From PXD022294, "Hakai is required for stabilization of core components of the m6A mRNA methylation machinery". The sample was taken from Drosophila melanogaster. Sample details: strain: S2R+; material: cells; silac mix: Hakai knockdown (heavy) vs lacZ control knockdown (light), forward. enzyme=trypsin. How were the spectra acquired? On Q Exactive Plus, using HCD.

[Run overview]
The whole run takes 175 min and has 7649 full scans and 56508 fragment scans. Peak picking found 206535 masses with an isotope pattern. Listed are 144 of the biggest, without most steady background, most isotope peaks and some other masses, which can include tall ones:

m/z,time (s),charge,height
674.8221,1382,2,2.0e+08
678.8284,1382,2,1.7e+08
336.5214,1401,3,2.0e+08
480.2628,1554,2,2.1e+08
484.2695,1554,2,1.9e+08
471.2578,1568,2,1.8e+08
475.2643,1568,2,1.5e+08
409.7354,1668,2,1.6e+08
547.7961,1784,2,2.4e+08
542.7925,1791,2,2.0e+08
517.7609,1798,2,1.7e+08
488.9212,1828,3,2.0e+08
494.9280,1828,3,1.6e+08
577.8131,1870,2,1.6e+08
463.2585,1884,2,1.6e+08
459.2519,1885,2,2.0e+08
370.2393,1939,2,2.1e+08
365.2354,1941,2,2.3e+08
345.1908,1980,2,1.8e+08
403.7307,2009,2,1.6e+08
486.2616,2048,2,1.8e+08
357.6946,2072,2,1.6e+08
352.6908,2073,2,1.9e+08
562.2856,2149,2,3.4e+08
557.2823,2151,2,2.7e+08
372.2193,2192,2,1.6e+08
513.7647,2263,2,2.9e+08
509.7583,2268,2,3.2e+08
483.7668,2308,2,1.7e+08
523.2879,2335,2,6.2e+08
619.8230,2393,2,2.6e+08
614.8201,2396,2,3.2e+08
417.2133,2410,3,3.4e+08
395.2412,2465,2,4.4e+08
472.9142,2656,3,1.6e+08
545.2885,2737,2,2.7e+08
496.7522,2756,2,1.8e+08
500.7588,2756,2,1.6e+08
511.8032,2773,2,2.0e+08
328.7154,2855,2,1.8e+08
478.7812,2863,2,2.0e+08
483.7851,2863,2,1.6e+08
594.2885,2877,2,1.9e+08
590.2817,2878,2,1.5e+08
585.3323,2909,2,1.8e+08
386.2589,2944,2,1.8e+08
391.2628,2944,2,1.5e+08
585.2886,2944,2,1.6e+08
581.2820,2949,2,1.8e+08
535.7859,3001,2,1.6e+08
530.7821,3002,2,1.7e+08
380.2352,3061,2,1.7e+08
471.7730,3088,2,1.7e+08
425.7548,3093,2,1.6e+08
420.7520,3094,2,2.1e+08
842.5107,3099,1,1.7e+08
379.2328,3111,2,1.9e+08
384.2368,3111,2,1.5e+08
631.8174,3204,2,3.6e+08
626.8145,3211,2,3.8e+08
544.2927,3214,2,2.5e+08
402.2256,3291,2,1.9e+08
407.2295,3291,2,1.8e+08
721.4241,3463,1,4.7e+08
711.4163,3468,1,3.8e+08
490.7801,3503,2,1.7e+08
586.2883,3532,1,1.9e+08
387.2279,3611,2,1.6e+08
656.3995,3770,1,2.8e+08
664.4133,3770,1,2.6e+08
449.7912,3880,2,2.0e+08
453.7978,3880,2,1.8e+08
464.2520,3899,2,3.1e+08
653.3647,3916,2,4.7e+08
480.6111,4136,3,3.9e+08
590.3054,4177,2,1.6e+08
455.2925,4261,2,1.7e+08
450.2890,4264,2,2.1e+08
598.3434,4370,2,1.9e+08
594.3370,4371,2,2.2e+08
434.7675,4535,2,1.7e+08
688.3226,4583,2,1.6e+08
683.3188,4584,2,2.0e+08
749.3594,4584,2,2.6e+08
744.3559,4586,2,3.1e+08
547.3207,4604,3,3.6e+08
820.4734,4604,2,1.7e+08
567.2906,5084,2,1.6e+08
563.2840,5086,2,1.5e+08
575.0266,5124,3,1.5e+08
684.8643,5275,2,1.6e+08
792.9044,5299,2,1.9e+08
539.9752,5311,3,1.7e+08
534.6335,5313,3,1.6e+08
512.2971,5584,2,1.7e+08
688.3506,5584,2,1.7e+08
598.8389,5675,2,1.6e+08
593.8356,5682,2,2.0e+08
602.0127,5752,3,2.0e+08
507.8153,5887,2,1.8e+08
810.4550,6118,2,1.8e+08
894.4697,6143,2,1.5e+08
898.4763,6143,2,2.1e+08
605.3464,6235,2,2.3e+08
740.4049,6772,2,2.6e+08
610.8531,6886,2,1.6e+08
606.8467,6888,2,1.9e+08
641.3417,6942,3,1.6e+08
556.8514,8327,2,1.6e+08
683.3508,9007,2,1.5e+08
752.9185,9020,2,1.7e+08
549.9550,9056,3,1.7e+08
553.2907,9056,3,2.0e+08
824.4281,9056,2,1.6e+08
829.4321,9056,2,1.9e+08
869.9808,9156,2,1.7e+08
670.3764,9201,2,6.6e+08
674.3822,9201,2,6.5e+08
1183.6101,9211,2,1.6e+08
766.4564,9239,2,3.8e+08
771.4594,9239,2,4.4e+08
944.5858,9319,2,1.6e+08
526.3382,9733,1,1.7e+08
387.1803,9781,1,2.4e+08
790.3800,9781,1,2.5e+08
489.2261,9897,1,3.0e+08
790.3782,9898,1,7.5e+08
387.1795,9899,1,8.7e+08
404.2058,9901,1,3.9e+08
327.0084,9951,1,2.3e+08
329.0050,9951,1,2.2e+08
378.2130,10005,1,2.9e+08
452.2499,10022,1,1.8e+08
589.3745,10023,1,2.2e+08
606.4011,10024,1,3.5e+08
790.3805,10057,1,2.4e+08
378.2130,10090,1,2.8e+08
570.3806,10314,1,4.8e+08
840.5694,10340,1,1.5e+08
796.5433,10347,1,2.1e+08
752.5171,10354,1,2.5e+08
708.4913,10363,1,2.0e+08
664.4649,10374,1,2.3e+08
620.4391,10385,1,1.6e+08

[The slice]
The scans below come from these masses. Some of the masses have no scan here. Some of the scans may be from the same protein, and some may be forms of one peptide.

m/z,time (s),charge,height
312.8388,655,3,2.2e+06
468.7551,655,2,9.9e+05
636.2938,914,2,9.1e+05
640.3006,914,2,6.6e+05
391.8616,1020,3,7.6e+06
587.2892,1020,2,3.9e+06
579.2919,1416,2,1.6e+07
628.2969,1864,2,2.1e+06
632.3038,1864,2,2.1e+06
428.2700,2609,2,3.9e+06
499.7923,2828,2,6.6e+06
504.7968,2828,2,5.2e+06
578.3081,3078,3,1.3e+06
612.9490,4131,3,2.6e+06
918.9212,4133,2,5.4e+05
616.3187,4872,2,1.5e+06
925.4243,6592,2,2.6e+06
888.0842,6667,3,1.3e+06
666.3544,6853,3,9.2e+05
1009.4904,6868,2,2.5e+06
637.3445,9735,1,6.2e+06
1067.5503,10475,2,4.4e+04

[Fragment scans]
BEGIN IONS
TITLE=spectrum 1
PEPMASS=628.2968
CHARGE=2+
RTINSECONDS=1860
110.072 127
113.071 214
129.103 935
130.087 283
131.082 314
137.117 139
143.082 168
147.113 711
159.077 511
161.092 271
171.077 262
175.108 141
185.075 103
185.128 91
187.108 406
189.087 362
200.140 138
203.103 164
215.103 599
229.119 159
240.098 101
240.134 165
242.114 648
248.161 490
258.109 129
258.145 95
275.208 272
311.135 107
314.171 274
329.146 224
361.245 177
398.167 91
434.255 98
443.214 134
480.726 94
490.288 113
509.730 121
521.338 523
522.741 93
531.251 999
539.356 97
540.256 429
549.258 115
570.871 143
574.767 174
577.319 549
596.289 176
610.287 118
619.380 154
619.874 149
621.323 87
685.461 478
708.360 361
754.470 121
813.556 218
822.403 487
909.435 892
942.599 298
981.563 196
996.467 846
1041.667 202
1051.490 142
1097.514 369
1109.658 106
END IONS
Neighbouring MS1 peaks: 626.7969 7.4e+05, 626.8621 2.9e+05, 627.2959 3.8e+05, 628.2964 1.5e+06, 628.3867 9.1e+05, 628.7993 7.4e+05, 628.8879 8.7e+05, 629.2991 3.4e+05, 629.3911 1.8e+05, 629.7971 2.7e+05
Assigned peaks:
y1 +K	147.113
y2 +T	248.161
y3 +I	361.245
y4 +E	490.288
y5 +S	577.319
y6 +M	708.360
y7 +N	822.403
y8 +S	909.435
y9 +S	996.467
y10 +T	1097.514
y10++	549.258
b2 +AS	159.077
y1-H2O	129.103
y1-NH3	130.087
y10-H2O++	540.256
b3-H2O	242.114
b4-H2O	329.146
a2	131.082
ST-CO internal	161.092
ST-H2O internal	171.077
ST internal	189.087
Proposed sequence: ASTSSNMSEITK, probability 0.99
From: Protein Aatf (Aatf, Q9VM95)
Apparently also in the isolation window: DVVEKPTIVKK/2 at m/z 628.39, with b2 215.103, y2 275.208, b3 314.171, b4 443.214, y6 685.461, y7 813.556, y8 942.599, b9 981.563, y9 1041.667, b10 1109.658

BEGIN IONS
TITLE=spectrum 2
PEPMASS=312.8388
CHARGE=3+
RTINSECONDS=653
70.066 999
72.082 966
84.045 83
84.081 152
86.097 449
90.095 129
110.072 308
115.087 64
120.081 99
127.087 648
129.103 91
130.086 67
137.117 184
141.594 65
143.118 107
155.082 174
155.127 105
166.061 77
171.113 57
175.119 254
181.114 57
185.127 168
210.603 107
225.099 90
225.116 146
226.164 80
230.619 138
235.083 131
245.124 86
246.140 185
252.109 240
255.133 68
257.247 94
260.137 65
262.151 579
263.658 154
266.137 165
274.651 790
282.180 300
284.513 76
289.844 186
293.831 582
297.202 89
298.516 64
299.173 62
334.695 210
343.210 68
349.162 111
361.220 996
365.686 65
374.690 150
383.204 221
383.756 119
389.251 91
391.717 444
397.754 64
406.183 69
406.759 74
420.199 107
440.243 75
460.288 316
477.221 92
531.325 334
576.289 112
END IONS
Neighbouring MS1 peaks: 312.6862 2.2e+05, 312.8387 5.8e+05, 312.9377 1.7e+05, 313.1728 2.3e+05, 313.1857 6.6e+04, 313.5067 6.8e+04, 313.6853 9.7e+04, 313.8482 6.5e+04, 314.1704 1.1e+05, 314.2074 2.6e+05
Assigned peaks:
y1 +R	175.119
y2 +S	262.151
y3 +V	361.220
y3++	181.114
y4 +V	460.288
y5 +A	531.325
y6++ +H	334.695
y7++ +N	391.717
y8++ +P	440.243
y8+++	293.831
b2 +GP	155.082
b4 +NH	406.183
b5 +A	477.221
b6 +V	576.289
y2-NH3	245.124
y3-H2O	343.210
y7-NH3++	383.204
a2	127.087
AV-CO internal	143.118
AV internal	171.113
NH internal	252.109
PNH internal	349.162
PNHA internal	420.199
P immonium	70.066
V immonium	72.082
H immonium	110.072
Proposed sequence: GPNHAVVSR, probability 0.99
From: Serotransferrin (TF, Q29443, Bos taurus), a common contaminant

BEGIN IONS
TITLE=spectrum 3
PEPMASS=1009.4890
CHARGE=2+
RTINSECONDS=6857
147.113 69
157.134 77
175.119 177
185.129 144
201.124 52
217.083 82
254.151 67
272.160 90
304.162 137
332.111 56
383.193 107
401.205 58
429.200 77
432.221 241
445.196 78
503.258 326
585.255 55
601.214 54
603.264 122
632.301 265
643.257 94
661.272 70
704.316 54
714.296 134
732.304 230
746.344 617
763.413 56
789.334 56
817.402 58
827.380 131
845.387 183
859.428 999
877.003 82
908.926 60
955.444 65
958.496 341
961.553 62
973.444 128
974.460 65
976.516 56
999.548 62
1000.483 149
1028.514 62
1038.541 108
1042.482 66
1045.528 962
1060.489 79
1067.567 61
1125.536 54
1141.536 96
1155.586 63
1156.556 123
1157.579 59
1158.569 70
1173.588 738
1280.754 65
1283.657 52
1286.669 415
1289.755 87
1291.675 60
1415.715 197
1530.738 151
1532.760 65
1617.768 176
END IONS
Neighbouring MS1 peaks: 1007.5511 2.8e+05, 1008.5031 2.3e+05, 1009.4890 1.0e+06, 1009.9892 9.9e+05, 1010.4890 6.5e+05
Assigned peaks:
y1 +R	175.119
y2 +E	304.162
y3 +Q	432.221
y4 +A	503.258
y5 +E	632.301
y6 +N	746.344
y7 +L	859.428
y8 +V	958.496
y9 +S	1045.528
y10 +Q	1173.588
y11 +L	1286.669
y12 +E	1415.715
y13 +D	1530.738
y14 +S	1617.768
b2 +LA	185.129
b3 +S	272.160
b4 +E	401.205
b6 +SD	603.264
b7 +E	732.304
b8 +L	845.387
b9 +Q	973.444
b10 +S	1060.489
y10-H2O	1155.586
y10-NH3	1156.556
b3-H2O	254.151
b4-H2O	383.193
b6-H2O	585.255
b7-H2O	714.296
b8-H2O	827.380
b9-H2O	955.444
b11-H2O	1141.536
a2	157.134
a7	704.316
precursor-H2O++	1000.483
SE internal	217.083
ESD internal	332.111
SDEL internal	445.196
Proposed sequence: LASESDELQSVLNEAQER, probability 0.99
From: Protein Aatf (Aatf, Q9VM95)

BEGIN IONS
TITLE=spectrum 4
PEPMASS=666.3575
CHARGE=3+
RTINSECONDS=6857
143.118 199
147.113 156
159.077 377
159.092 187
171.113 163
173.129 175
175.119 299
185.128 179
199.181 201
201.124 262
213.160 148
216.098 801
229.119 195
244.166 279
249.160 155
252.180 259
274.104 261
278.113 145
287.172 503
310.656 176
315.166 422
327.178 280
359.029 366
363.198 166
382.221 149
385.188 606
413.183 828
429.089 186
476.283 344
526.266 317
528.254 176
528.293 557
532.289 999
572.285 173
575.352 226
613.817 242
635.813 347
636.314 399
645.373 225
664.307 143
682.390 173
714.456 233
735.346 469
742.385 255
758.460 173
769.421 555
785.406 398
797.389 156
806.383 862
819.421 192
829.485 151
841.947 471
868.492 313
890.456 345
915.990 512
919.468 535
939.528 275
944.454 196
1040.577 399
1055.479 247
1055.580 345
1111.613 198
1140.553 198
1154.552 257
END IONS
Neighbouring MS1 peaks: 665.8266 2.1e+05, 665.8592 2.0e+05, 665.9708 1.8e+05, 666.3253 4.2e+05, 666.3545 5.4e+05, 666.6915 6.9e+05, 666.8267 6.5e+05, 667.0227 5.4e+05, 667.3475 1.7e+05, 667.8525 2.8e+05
Assigned peaks:
y1 +K	147.113
y2 +P	244.166
y6	682.390
y7 +S	769.421
y8 +V	868.492
y9 +A	939.528
y10 +T	1040.577
y11 +A	1111.613
y16++	841.947
b2 +SA	159.077
b3 +G	216.098
b4 +V	315.166
a4	287.172
W immonium	159.092
Proposed sequence: SAGVLGWNTATAVSSLTHPK, probability 0.98
From: LD39211p (Dmel\CG14764, Q7K0S1)

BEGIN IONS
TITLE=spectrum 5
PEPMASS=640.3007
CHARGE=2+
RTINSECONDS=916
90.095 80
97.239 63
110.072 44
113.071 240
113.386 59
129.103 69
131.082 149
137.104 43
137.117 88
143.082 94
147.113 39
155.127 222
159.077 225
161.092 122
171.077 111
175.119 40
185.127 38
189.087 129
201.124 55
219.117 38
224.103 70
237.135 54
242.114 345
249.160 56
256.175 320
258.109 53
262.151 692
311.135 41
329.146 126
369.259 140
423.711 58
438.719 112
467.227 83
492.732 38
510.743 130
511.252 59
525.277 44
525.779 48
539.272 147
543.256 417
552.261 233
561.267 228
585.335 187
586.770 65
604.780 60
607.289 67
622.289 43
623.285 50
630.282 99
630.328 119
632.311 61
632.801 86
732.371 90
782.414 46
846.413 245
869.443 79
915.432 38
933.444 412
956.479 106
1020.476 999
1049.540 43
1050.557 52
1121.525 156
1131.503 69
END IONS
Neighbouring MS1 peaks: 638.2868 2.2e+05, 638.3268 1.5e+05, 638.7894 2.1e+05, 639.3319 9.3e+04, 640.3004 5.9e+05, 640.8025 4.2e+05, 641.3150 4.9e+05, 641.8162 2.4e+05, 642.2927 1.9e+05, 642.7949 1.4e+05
Compared with scan 1, this peptide measures about 24.01 Da heavier. The peaks in common include that scan's b2. Shifted by that mass: scan 1's y6 to 732.371, y7 to 846.413, y8 to 933.444, y9 to 1020.476, y10 to 1121.525.
Assigned peaks:
y1 +K(+8)	155.127
y2 +T	256.175
y3 +I	369.259
y5 +SE	585.335
y6 +M(ox)	732.371
y7 +N	846.413
y7++	423.711
y8 +S	933.444
y8++	467.227
y9 +S	1020.476
y9++	510.743
y10 +T	1121.525
y10++	561.267
y11++ +S	604.780
b2 +AS	159.077
y1-H2O	137.117
y7-CH4SO	782.414
y8-CH4SO	869.443
y8-H2O	915.432
y9-CH4SO	956.479
y10-H2O++	552.261
b3-H2O	242.114
b4-H2O	329.146
a2	131.082
ST-CO internal	161.092
ST-H2O internal	171.077
ST internal	189.087
Proposed sequence: ASTSSNM(ox)SEITK(+8), probability 0.99
From: Protein Aatf (Aatf, Q9VM95)

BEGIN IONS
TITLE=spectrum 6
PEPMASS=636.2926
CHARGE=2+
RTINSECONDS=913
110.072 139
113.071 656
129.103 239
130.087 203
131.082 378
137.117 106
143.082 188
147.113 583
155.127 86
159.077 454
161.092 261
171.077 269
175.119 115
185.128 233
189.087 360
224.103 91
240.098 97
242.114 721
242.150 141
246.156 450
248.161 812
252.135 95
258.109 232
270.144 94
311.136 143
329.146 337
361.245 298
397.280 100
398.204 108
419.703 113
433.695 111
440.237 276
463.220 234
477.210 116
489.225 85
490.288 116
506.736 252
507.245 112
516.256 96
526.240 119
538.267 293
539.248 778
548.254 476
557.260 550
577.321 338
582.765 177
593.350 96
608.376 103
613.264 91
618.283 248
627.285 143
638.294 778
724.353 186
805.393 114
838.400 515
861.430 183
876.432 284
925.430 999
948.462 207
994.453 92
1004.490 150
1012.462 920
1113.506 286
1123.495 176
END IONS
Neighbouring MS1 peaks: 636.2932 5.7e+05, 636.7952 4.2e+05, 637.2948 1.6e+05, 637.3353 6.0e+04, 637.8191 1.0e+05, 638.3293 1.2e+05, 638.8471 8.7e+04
Against scan 5, this peptide measures about 8.02 Da lighter. Recurring here: scan 5's b2. Moved by the same mass: that scan's y1 to 147.113, y2 to 248.161, y3 to 361.245, y5 to 577.321, y6 to 724.353.
Assigned peaks:
y1 +K	147.113
y2 +T	248.161
y3 +I	361.245
y4 +E	490.288
y5 +S	577.321
y6 +M(ox)	724.353
y7 +N	838.400
y7++	419.703
y8 +S	925.430
y8++	463.220
y9 +S	1012.462
y9++	506.736
y10 +T	1113.506
y10++	557.260
b2 +AS	159.077
y1-H2O	129.103
y1-NH3	130.087
y8-CH4SO	861.430
y9-CH4SO	948.462
y9-H2O	994.453
y10-H2O++	548.254
b3-H2O	242.114
b4-H2O	329.146
a2	131.082
precursor-H2O++	627.285
ST-CO internal	161.092
ST-H2O internal	171.077
ST internal	189.087
Proposed sequence: ASTSSNM(ox)SEITK, probability 0.99
From: Protein Aatf (Aatf, Q9VM95)

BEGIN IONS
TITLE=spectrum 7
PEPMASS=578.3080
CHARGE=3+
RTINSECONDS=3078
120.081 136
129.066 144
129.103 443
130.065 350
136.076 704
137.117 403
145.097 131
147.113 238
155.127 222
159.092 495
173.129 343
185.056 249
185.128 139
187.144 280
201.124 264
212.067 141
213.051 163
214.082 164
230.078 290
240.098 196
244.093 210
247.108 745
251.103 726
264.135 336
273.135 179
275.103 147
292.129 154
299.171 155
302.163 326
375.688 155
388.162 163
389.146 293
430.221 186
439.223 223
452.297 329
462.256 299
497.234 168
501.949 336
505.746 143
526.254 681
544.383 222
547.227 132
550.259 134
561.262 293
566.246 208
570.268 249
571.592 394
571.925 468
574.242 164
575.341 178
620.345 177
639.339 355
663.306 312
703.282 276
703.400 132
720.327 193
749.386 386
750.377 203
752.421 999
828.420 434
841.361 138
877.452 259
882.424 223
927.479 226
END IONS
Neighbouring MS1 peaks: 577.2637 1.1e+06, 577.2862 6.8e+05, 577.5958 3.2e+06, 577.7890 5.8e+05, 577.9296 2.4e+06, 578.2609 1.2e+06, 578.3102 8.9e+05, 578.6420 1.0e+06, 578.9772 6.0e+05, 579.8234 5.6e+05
Assigned peaks:
y1 +K	147.113
y5	544.383
y13++	752.421
y13+++	501.949
b2 +DN	230.078
y1-H2O	129.103
b2-H2O	212.067
b2-NH3	213.051
Y immonium	136.076
Proposed sequence: DNPQTHYYAVAVVKK, probability 0.35
From: Serotransferrin (TF, Q29443, Bos taurus), a common contaminant, if the peptide is right

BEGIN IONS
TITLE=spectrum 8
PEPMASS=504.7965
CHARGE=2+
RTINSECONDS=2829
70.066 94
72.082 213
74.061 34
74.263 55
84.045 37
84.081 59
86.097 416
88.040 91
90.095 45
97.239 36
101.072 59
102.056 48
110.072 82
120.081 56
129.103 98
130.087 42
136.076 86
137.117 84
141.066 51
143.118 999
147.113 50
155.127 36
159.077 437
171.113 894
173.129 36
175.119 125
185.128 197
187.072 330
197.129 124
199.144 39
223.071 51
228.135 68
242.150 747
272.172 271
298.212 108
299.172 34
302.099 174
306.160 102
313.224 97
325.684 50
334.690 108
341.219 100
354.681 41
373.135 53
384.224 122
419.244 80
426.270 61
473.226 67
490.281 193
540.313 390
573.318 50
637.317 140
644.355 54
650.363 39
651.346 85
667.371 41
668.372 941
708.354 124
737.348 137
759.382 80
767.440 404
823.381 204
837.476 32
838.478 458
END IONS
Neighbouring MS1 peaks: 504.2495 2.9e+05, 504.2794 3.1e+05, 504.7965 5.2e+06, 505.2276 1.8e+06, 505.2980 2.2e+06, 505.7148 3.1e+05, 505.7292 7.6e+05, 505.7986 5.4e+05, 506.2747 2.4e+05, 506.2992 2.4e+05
Assigned peaks:
y1 +R(+10)	185.128
y2 +L	298.212
y3 +Q	426.270
y4 +N	540.313
y5 +Q	668.372
y5++	334.690
y6 +V	767.440
y6++	384.224
y7 +A	838.478
b2 +GL	171.113
b3 +A	242.150
b4 +V	341.219
y5-NH3	651.346
a2	143.118
a4	313.224
VQ internal	228.135
AVQ internal	299.172
V immonium	72.082
Q-NH3 immonium	84.045
L/I immonium	86.097
Q immonium	101.072
Proposed sequence: GLAVQNQLR(+10), probability 0.99
From: Protein Aatf (Aatf, Q9VM95)

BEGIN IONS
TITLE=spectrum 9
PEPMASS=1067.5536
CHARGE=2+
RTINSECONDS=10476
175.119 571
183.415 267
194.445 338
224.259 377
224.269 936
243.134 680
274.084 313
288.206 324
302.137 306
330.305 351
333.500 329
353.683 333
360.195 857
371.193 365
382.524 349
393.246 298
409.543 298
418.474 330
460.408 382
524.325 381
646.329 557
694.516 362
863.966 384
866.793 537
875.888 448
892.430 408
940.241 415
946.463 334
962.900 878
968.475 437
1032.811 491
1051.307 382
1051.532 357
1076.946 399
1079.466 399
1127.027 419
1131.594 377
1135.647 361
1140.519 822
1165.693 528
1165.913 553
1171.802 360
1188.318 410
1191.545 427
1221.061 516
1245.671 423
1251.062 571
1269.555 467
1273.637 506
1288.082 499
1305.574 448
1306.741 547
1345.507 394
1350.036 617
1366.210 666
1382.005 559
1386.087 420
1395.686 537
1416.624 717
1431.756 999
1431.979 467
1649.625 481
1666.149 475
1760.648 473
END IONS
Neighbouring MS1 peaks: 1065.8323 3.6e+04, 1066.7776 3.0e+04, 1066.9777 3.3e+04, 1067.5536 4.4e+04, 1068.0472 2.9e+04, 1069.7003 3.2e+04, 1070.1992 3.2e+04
Assigned peaks: no ion series assigned
Proposed sequence: no peptide assigned

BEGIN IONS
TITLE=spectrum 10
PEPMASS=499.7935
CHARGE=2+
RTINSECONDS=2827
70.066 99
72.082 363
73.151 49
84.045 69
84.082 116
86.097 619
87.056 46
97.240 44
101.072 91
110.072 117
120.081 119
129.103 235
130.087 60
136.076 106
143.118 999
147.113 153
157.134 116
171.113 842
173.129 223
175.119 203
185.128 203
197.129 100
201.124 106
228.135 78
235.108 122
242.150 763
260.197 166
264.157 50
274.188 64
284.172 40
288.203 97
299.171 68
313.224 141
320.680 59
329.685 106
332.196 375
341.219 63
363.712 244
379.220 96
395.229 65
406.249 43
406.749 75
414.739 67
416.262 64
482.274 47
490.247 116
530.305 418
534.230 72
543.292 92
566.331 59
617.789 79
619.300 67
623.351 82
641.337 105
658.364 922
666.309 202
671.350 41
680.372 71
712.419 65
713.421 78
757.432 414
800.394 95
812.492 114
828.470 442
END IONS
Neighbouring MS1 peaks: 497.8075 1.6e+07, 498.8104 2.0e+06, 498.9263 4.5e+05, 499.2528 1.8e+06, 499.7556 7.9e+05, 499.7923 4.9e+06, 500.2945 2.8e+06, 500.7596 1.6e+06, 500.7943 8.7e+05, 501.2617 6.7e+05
Compared with scan 8, the neutral mass is about 10.01 Da lighter. Shared peaks include scan 8's b2, b3 and b4. Shifted by that mass: that scan's y1 to 175.119, y2 to 288.203, y3 to 416.262, y4 to 530.305, y5 to 658.364.
Assigned peaks:
y1 +R	175.119
y2 +L	288.203
y3 +Q	416.262
y4 +N	530.305
y5 +Q	658.364
y5++	329.685
y6 +V	757.432
y6++	379.220
y7 +A	828.470
y7++	414.739
b2 +GL	171.113
b3 +A	242.150
b4 +V	341.219
y5-NH3	641.337
a2	143.118
a4	313.224
LA-CO internal	157.134
LA internal	185.128
VQ internal	228.135
AVQ internal	299.171
V immonium	72.082
Q-NH3 immonium	84.045
L/I immonium	86.097
N immonium	87.056
Q immonium	101.072
Proposed sequence: GLAVQNQLR, probability 0.99
From: Protein Aatf (Aatf, Q9VM95)

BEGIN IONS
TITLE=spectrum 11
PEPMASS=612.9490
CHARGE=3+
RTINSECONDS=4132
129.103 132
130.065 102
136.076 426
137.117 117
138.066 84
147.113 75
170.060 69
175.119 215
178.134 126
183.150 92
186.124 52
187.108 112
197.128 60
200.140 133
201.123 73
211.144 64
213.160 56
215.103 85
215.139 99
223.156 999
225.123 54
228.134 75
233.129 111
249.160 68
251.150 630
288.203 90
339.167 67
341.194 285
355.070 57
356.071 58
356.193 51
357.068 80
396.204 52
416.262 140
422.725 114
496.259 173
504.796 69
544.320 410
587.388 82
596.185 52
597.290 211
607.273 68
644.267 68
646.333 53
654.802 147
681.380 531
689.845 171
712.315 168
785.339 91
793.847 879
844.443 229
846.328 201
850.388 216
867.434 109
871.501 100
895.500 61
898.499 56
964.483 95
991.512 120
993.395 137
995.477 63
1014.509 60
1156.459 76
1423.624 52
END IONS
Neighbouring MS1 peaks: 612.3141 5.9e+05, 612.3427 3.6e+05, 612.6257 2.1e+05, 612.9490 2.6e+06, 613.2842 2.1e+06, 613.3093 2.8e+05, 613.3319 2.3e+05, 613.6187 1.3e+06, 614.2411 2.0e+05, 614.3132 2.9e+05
Assigned peaks:
y1 +R	175.119
y2 +L	288.203
y3 +Q	416.262
y4 +Q	544.320
y5 +H	681.380
y5++	341.194
y6 +Y	844.443
y6++	422.725
y7 +F	991.512
y7++	496.259
y9++ +SD	597.290
y10++ +D	654.802
y11 +D	1423.624
y11++	712.315
y12++ +Y	793.847
y13++ +I	850.388
b2 +HI	251.150
b5 +YDD	644.267
b7 +SD	846.328
b8 +F	993.395
b9 +Y	1156.459
y12-NH3++	785.339
b3-H2O	396.204
a2	223.156
precursor-NH3+++	607.273
Y immonium	136.076
Proposed sequence: HIYDDSDFYHQQLR, probability 0.99
From: Protein Aatf (Aatf, Q9VM95)

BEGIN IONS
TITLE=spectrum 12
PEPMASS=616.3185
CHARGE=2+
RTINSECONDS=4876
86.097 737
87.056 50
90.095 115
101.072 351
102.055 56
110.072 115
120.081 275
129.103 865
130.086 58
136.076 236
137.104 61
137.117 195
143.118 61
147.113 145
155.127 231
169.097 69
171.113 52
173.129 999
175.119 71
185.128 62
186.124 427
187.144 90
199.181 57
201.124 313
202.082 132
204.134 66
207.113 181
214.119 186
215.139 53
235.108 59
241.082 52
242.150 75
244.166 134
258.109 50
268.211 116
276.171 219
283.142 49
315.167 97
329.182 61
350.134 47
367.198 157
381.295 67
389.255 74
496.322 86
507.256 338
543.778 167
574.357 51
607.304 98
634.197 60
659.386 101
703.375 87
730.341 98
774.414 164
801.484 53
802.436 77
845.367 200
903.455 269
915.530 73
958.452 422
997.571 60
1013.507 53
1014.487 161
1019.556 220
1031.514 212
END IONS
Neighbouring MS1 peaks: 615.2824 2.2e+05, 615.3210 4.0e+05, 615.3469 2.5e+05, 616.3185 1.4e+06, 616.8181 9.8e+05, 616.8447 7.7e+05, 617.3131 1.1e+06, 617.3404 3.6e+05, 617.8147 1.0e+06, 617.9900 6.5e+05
Assigned peaks:
y1 +K(+8)	155.127
y2 +I	268.211
y3 +I	381.295
y4 +D	496.322
y5 +Y	659.386
y6 +D	774.414
y7 +E	903.455
y8 +Q	1031.514
b2 +SL	201.124
b3 +Q	329.182
y1-H2O	137.117
y8-H2O	1013.507
y8-NH3	1014.487
y8-H2O++	507.256
a2	173.129
L/I immonium	86.097
Q immonium	101.072
E immonium	102.055
Y immonium	136.076
Proposed sequence: SLQEDYDIIK(+8), probability 0.99
From: Protein Aatf (Aatf, Q9VM95)

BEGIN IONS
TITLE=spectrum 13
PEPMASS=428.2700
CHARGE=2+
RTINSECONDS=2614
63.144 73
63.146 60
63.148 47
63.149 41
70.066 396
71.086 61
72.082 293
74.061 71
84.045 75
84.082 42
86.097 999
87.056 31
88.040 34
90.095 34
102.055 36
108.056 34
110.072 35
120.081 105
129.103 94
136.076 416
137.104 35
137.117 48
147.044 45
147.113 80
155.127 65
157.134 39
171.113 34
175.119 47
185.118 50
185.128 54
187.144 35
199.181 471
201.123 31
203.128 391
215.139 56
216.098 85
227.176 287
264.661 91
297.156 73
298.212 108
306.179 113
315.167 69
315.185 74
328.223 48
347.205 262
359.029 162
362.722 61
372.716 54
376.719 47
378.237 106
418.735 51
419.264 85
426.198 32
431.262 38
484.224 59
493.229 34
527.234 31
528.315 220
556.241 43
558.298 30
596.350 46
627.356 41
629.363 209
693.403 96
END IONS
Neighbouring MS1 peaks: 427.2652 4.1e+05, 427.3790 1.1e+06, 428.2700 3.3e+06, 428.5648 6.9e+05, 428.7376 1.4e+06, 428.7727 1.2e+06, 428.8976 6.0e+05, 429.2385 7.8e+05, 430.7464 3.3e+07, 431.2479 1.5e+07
Assigned peaks:
y1 +K	147.113
y5	431.262
y6 +P	528.315
y6++	264.661
y7 +T	629.363
y7++	315.185
b2 +LL	227.176
b3 +T	328.223
y1-H2O	129.103
y7-H2O++	306.179
y8-H2O++	362.722
a2	199.181
precursor-H2O++	419.264
LT-CO internal	187.144
LT internal	215.139
P immonium	70.066
V immonium	72.082
T immonium	74.061
K-NH3 immonium	84.082
L/I immonium	86.097
Proposed sequence: LLTPGAGVK, probability 0.25
From: Protein Aatf (Aatf, Q9VM95), if the peptide is right

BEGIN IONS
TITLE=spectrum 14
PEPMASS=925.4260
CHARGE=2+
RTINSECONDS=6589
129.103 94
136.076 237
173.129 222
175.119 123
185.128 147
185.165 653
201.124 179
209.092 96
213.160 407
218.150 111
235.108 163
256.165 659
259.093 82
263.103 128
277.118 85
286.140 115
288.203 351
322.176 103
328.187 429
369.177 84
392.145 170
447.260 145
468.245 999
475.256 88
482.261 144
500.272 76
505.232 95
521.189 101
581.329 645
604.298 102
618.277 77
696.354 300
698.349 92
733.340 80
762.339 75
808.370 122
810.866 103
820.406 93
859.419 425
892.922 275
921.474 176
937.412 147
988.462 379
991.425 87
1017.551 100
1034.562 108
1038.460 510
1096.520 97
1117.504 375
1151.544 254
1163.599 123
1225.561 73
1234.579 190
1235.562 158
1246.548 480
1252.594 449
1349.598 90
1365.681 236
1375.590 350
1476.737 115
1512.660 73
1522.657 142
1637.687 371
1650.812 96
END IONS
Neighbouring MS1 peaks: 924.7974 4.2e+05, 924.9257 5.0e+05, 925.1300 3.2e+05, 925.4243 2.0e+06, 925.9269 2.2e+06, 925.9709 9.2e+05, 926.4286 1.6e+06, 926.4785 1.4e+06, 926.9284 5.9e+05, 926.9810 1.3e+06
Assigned peaks:
y1 +R(+10)	185.128
y2 +A	256.165
y4 +PD	468.245
y5 +L	581.329
y6 +D	696.354
y7 +Y	859.419
y8 +E	988.462
y9 +E	1117.504
y10 +E	1246.548
y11 +E	1375.590
y12 +F	1522.657
y13 +D	1637.687
b2 +LV	213.160
b3 +D	328.187
b4 +F	475.256
b5 +E	604.298
b6 +E	733.340
b8 +EE	991.425
a2	185.165
a4	447.260
DF-CO internal	235.108
EE internal	259.093
DF internal	263.103
FE internal	277.118
DFE internal	392.145
DFEE internal	521.189
Y immonium	136.076
Proposed sequence: LVDFEEEEYDLPDAR(+10), probability 0.99
From: Protein Aatf (Aatf, Q9VM95)

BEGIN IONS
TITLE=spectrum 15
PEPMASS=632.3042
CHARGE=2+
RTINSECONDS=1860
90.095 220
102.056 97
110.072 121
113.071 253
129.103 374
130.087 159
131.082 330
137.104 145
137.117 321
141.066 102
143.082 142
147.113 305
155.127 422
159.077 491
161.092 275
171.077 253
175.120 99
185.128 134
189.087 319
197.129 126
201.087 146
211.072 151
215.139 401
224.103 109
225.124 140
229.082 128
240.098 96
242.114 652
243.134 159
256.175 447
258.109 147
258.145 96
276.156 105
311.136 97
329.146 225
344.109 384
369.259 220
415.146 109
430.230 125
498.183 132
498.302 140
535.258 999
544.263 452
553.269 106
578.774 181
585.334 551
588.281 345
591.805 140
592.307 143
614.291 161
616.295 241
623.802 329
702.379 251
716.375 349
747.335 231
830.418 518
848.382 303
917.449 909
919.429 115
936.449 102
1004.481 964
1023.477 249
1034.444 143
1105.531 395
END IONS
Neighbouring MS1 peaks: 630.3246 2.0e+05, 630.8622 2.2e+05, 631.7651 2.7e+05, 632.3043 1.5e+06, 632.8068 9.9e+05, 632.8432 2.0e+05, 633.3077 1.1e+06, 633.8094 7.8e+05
Compared with scan 1, the neutral mass is about 8.01 Da heavier. Shared peaks include scan 1's b2. Shifted by that mass: that scan's y1 to 155.127, y2 to 256.175, y3 to 369.259, y4 to 498.302, y5 to 585.334.
Assigned peaks:
y1 +K(+8)	155.127
y2 +T	256.175
y3 +I	369.259
y4 +E	498.302
y5 +S	585.334
y6 +M	716.375
y7 +N	830.418
y8 +S	917.449
y9 +S	1004.481
y10 +T	1105.531
y10++	553.269
b2 +AS	159.077
y1-H2O	137.117
y10-H2O++	544.263
b2-H2O	141.066
b3-H2O	242.114
b4-H2O	329.146
a2	131.082
ST-CO internal	161.092
ST-H2O internal	171.077
ST internal	189.087
IT-H2O internal	197.129
IT internal	215.139
EI-H2O internal	225.124
EI internal	243.134
E immonium	102.056
Proposed sequence: ASTSSNMSEITK(+8), probability 0.99
From: Protein Aatf (Aatf, Q9VM95)

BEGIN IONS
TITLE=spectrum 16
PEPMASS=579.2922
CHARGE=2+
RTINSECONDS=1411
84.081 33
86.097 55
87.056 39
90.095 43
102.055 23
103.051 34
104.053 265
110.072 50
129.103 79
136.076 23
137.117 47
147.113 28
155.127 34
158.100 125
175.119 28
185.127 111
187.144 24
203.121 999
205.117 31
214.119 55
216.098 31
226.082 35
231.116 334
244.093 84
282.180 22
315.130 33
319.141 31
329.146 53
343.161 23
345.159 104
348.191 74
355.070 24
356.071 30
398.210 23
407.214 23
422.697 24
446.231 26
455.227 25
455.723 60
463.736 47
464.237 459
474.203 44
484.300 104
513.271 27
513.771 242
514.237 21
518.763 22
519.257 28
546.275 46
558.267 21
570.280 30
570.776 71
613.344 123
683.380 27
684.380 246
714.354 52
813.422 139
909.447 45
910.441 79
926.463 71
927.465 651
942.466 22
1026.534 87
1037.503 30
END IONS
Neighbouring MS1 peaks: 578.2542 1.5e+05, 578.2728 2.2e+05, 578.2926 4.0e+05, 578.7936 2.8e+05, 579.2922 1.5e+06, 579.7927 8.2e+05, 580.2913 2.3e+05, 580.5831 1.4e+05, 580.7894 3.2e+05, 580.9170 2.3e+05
Assigned peaks:
y1 +R	175.119
y7	813.422
y7++	407.214
y8 +N	927.465
y8++	464.237
y9 +V	1026.534
y9++	513.771
b2 +MV	231.116
b3 +N	345.159
y8-NH3	910.441
y8-NH3++	455.723
a2	203.121
precursor-NH3++	570.776
VN internal	214.119
L/I immonium	86.097
N immonium	87.056
M immonium	104.053
H immonium	110.072
Proposed sequence: MVNGGHLHHR, probability 0.90
From: Adenylate cyclase 1 (Adcy1, P32870)

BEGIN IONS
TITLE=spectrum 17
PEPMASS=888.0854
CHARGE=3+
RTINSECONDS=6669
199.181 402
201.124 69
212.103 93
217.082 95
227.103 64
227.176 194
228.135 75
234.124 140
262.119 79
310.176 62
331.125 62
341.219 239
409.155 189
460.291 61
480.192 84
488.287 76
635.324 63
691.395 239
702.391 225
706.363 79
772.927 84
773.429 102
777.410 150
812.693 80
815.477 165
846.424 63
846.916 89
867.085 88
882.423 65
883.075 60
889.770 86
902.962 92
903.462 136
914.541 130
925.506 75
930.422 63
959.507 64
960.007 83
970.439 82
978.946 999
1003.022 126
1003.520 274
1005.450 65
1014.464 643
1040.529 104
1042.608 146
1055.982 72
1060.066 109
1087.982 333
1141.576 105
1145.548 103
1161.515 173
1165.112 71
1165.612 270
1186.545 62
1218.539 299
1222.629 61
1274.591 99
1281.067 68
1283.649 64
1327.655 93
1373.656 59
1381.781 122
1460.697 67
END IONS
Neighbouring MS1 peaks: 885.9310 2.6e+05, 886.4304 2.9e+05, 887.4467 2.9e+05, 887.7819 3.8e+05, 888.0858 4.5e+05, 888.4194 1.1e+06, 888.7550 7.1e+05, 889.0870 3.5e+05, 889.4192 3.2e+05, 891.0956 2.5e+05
Assigned peaks:
y2 +YK	310.176
y8	925.506
y9 +D	1040.529
y10 +T	1141.576
y11 +W	1327.655
y16++	930.422
y17++ +P	978.946
y18++ +A	1014.464
y19++ +M(ox)	1087.982
y20++ +F	1161.515
y21++ +N	1218.539
y21+++	812.693
b2 +LI	227.176
b3 +N	341.219
b4 +F	488.287
b5 +M(ox)	635.324
b6 +A	706.363
b19++	1055.982
y17-NH3++	970.439
y21-CH4SO++	1186.545
a2	199.181
a4	460.291
PN internal	212.103
ES internal	217.082
IN internal	228.135
NF-CO internal	234.124
NF internal	262.119
NES internal	331.125
NFM(ox) internal	409.155
NFM(ox)A internal	480.192
Proposed sequence: LINFM(ox)APNESSDWTDASKSELYK, probability 0.99
From: Protein Aatf (Aatf, Q9VM95)
Apparently also in the isolation window: ETYPELQVIGGNVVTR/2 at m/z 887.97, with y7 702.391, y8 815.477, y9 914.541, y10 1042.608, y13 1381.781

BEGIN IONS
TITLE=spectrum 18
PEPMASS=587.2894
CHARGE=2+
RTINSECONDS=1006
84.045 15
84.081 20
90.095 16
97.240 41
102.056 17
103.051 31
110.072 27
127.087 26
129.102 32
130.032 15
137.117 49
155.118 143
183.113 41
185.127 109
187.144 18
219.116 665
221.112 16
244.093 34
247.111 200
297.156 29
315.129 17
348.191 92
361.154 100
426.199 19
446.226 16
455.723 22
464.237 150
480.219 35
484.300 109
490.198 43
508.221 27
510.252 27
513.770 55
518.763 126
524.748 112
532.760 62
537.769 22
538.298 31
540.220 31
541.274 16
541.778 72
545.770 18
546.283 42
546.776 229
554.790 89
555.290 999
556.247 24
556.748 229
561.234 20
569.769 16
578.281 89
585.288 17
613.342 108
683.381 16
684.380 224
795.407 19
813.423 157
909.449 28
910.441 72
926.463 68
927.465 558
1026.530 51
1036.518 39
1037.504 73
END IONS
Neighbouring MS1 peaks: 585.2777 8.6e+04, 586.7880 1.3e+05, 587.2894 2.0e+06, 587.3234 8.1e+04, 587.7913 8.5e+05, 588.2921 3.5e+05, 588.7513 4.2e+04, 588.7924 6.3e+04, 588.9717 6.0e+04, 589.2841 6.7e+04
Compared with scan 16, this peptide measures about 15.99 Da heavier. Recurring here: scan 16's y7, y8, y8++, y9 and y9++. Moved by the same mass: that scan's b2 to 247.111, b3 to 361.154.
Assigned peaks:
y7	813.423
y8 +N	927.465
y8++	464.237
y9 +V	1026.530
y9++	513.770
b2 +M(ox)V	247.111
b3 +N	361.154
y8-NH3	910.441
y8-NH3++	455.723
b2-CH4SO	183.113
b3-CH4SO	297.156
a2	219.116
precursor-CH4SO++	555.290
precursor-H2O++	578.281
H immonium	110.072
Proposed sequence: M(ox)VNGGHLHHR, probability 0.90
From: Adenylate cyclase 1 (Adcy1, P32870)

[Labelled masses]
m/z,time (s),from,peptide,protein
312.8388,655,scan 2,GPNHAVVSR,"TF of Bos taurus, a contaminant"
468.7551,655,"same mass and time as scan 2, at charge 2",GPNHAVVSR,"TF of Bos taurus, a contaminant"
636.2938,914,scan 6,ASTSSNM(ox)SEITK,Aatf
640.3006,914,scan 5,ASTSSNM(ox)SEITK(+8),Aatf
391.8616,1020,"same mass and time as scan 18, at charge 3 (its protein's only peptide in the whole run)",M(ox)VNGGHLHHR,Adcy1 (rests on one peptide)
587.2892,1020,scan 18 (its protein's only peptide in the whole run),M(ox)VNGGHLHHR,Adcy1 (rests on one peptide)
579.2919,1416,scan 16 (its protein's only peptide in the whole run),MVNGGHLHHR,Adcy1 (rests on one peptide)
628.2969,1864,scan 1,ASTSSNMSEITK,Aatf
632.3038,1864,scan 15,ASTSSNMSEITK(+8),Aatf
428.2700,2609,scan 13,LLTPGAGVK (only a guess),"Aatf, if the peptide is right"
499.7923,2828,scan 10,GLAVQNQLR,Aatf
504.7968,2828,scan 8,GLAVQNQLR(+10),Aatf
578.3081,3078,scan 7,DNPQTHYYAVAVVKK (only a guess),"TF of Bos taurus, a contaminant, if the peptide is right"
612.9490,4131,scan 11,HIYDDSDFYHQQLR,Aatf
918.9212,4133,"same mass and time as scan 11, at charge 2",HIYDDSDFYHQQLR,Aatf
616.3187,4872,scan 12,SLQEDYDIIK(+8),Aatf
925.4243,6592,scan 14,LVDFEEEEYDLPDAR(+10),Aatf
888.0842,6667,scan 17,LINFM(ox)APNESSDWTDASKSELYK,Aatf
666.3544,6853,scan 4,SAGVLGWNTATAVSSLTHPK,LD39211p (Q7K0S1)
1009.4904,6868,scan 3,LASESDELQSVLNEAQER,Aatf
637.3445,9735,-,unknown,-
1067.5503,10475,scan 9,unknown,-

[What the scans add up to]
- Scans 1, 3, 5, 6, 8, 10, 11, 12, 14, 15 and 17: 7 peptides of Protein Aatf (Aatf, Q9VM95). These scans cover residues 42-56, 214-222, 253-270, 351-360, 397-410, 417-428 and 462-484 of its 488 residues. Scan 13 may belong here too.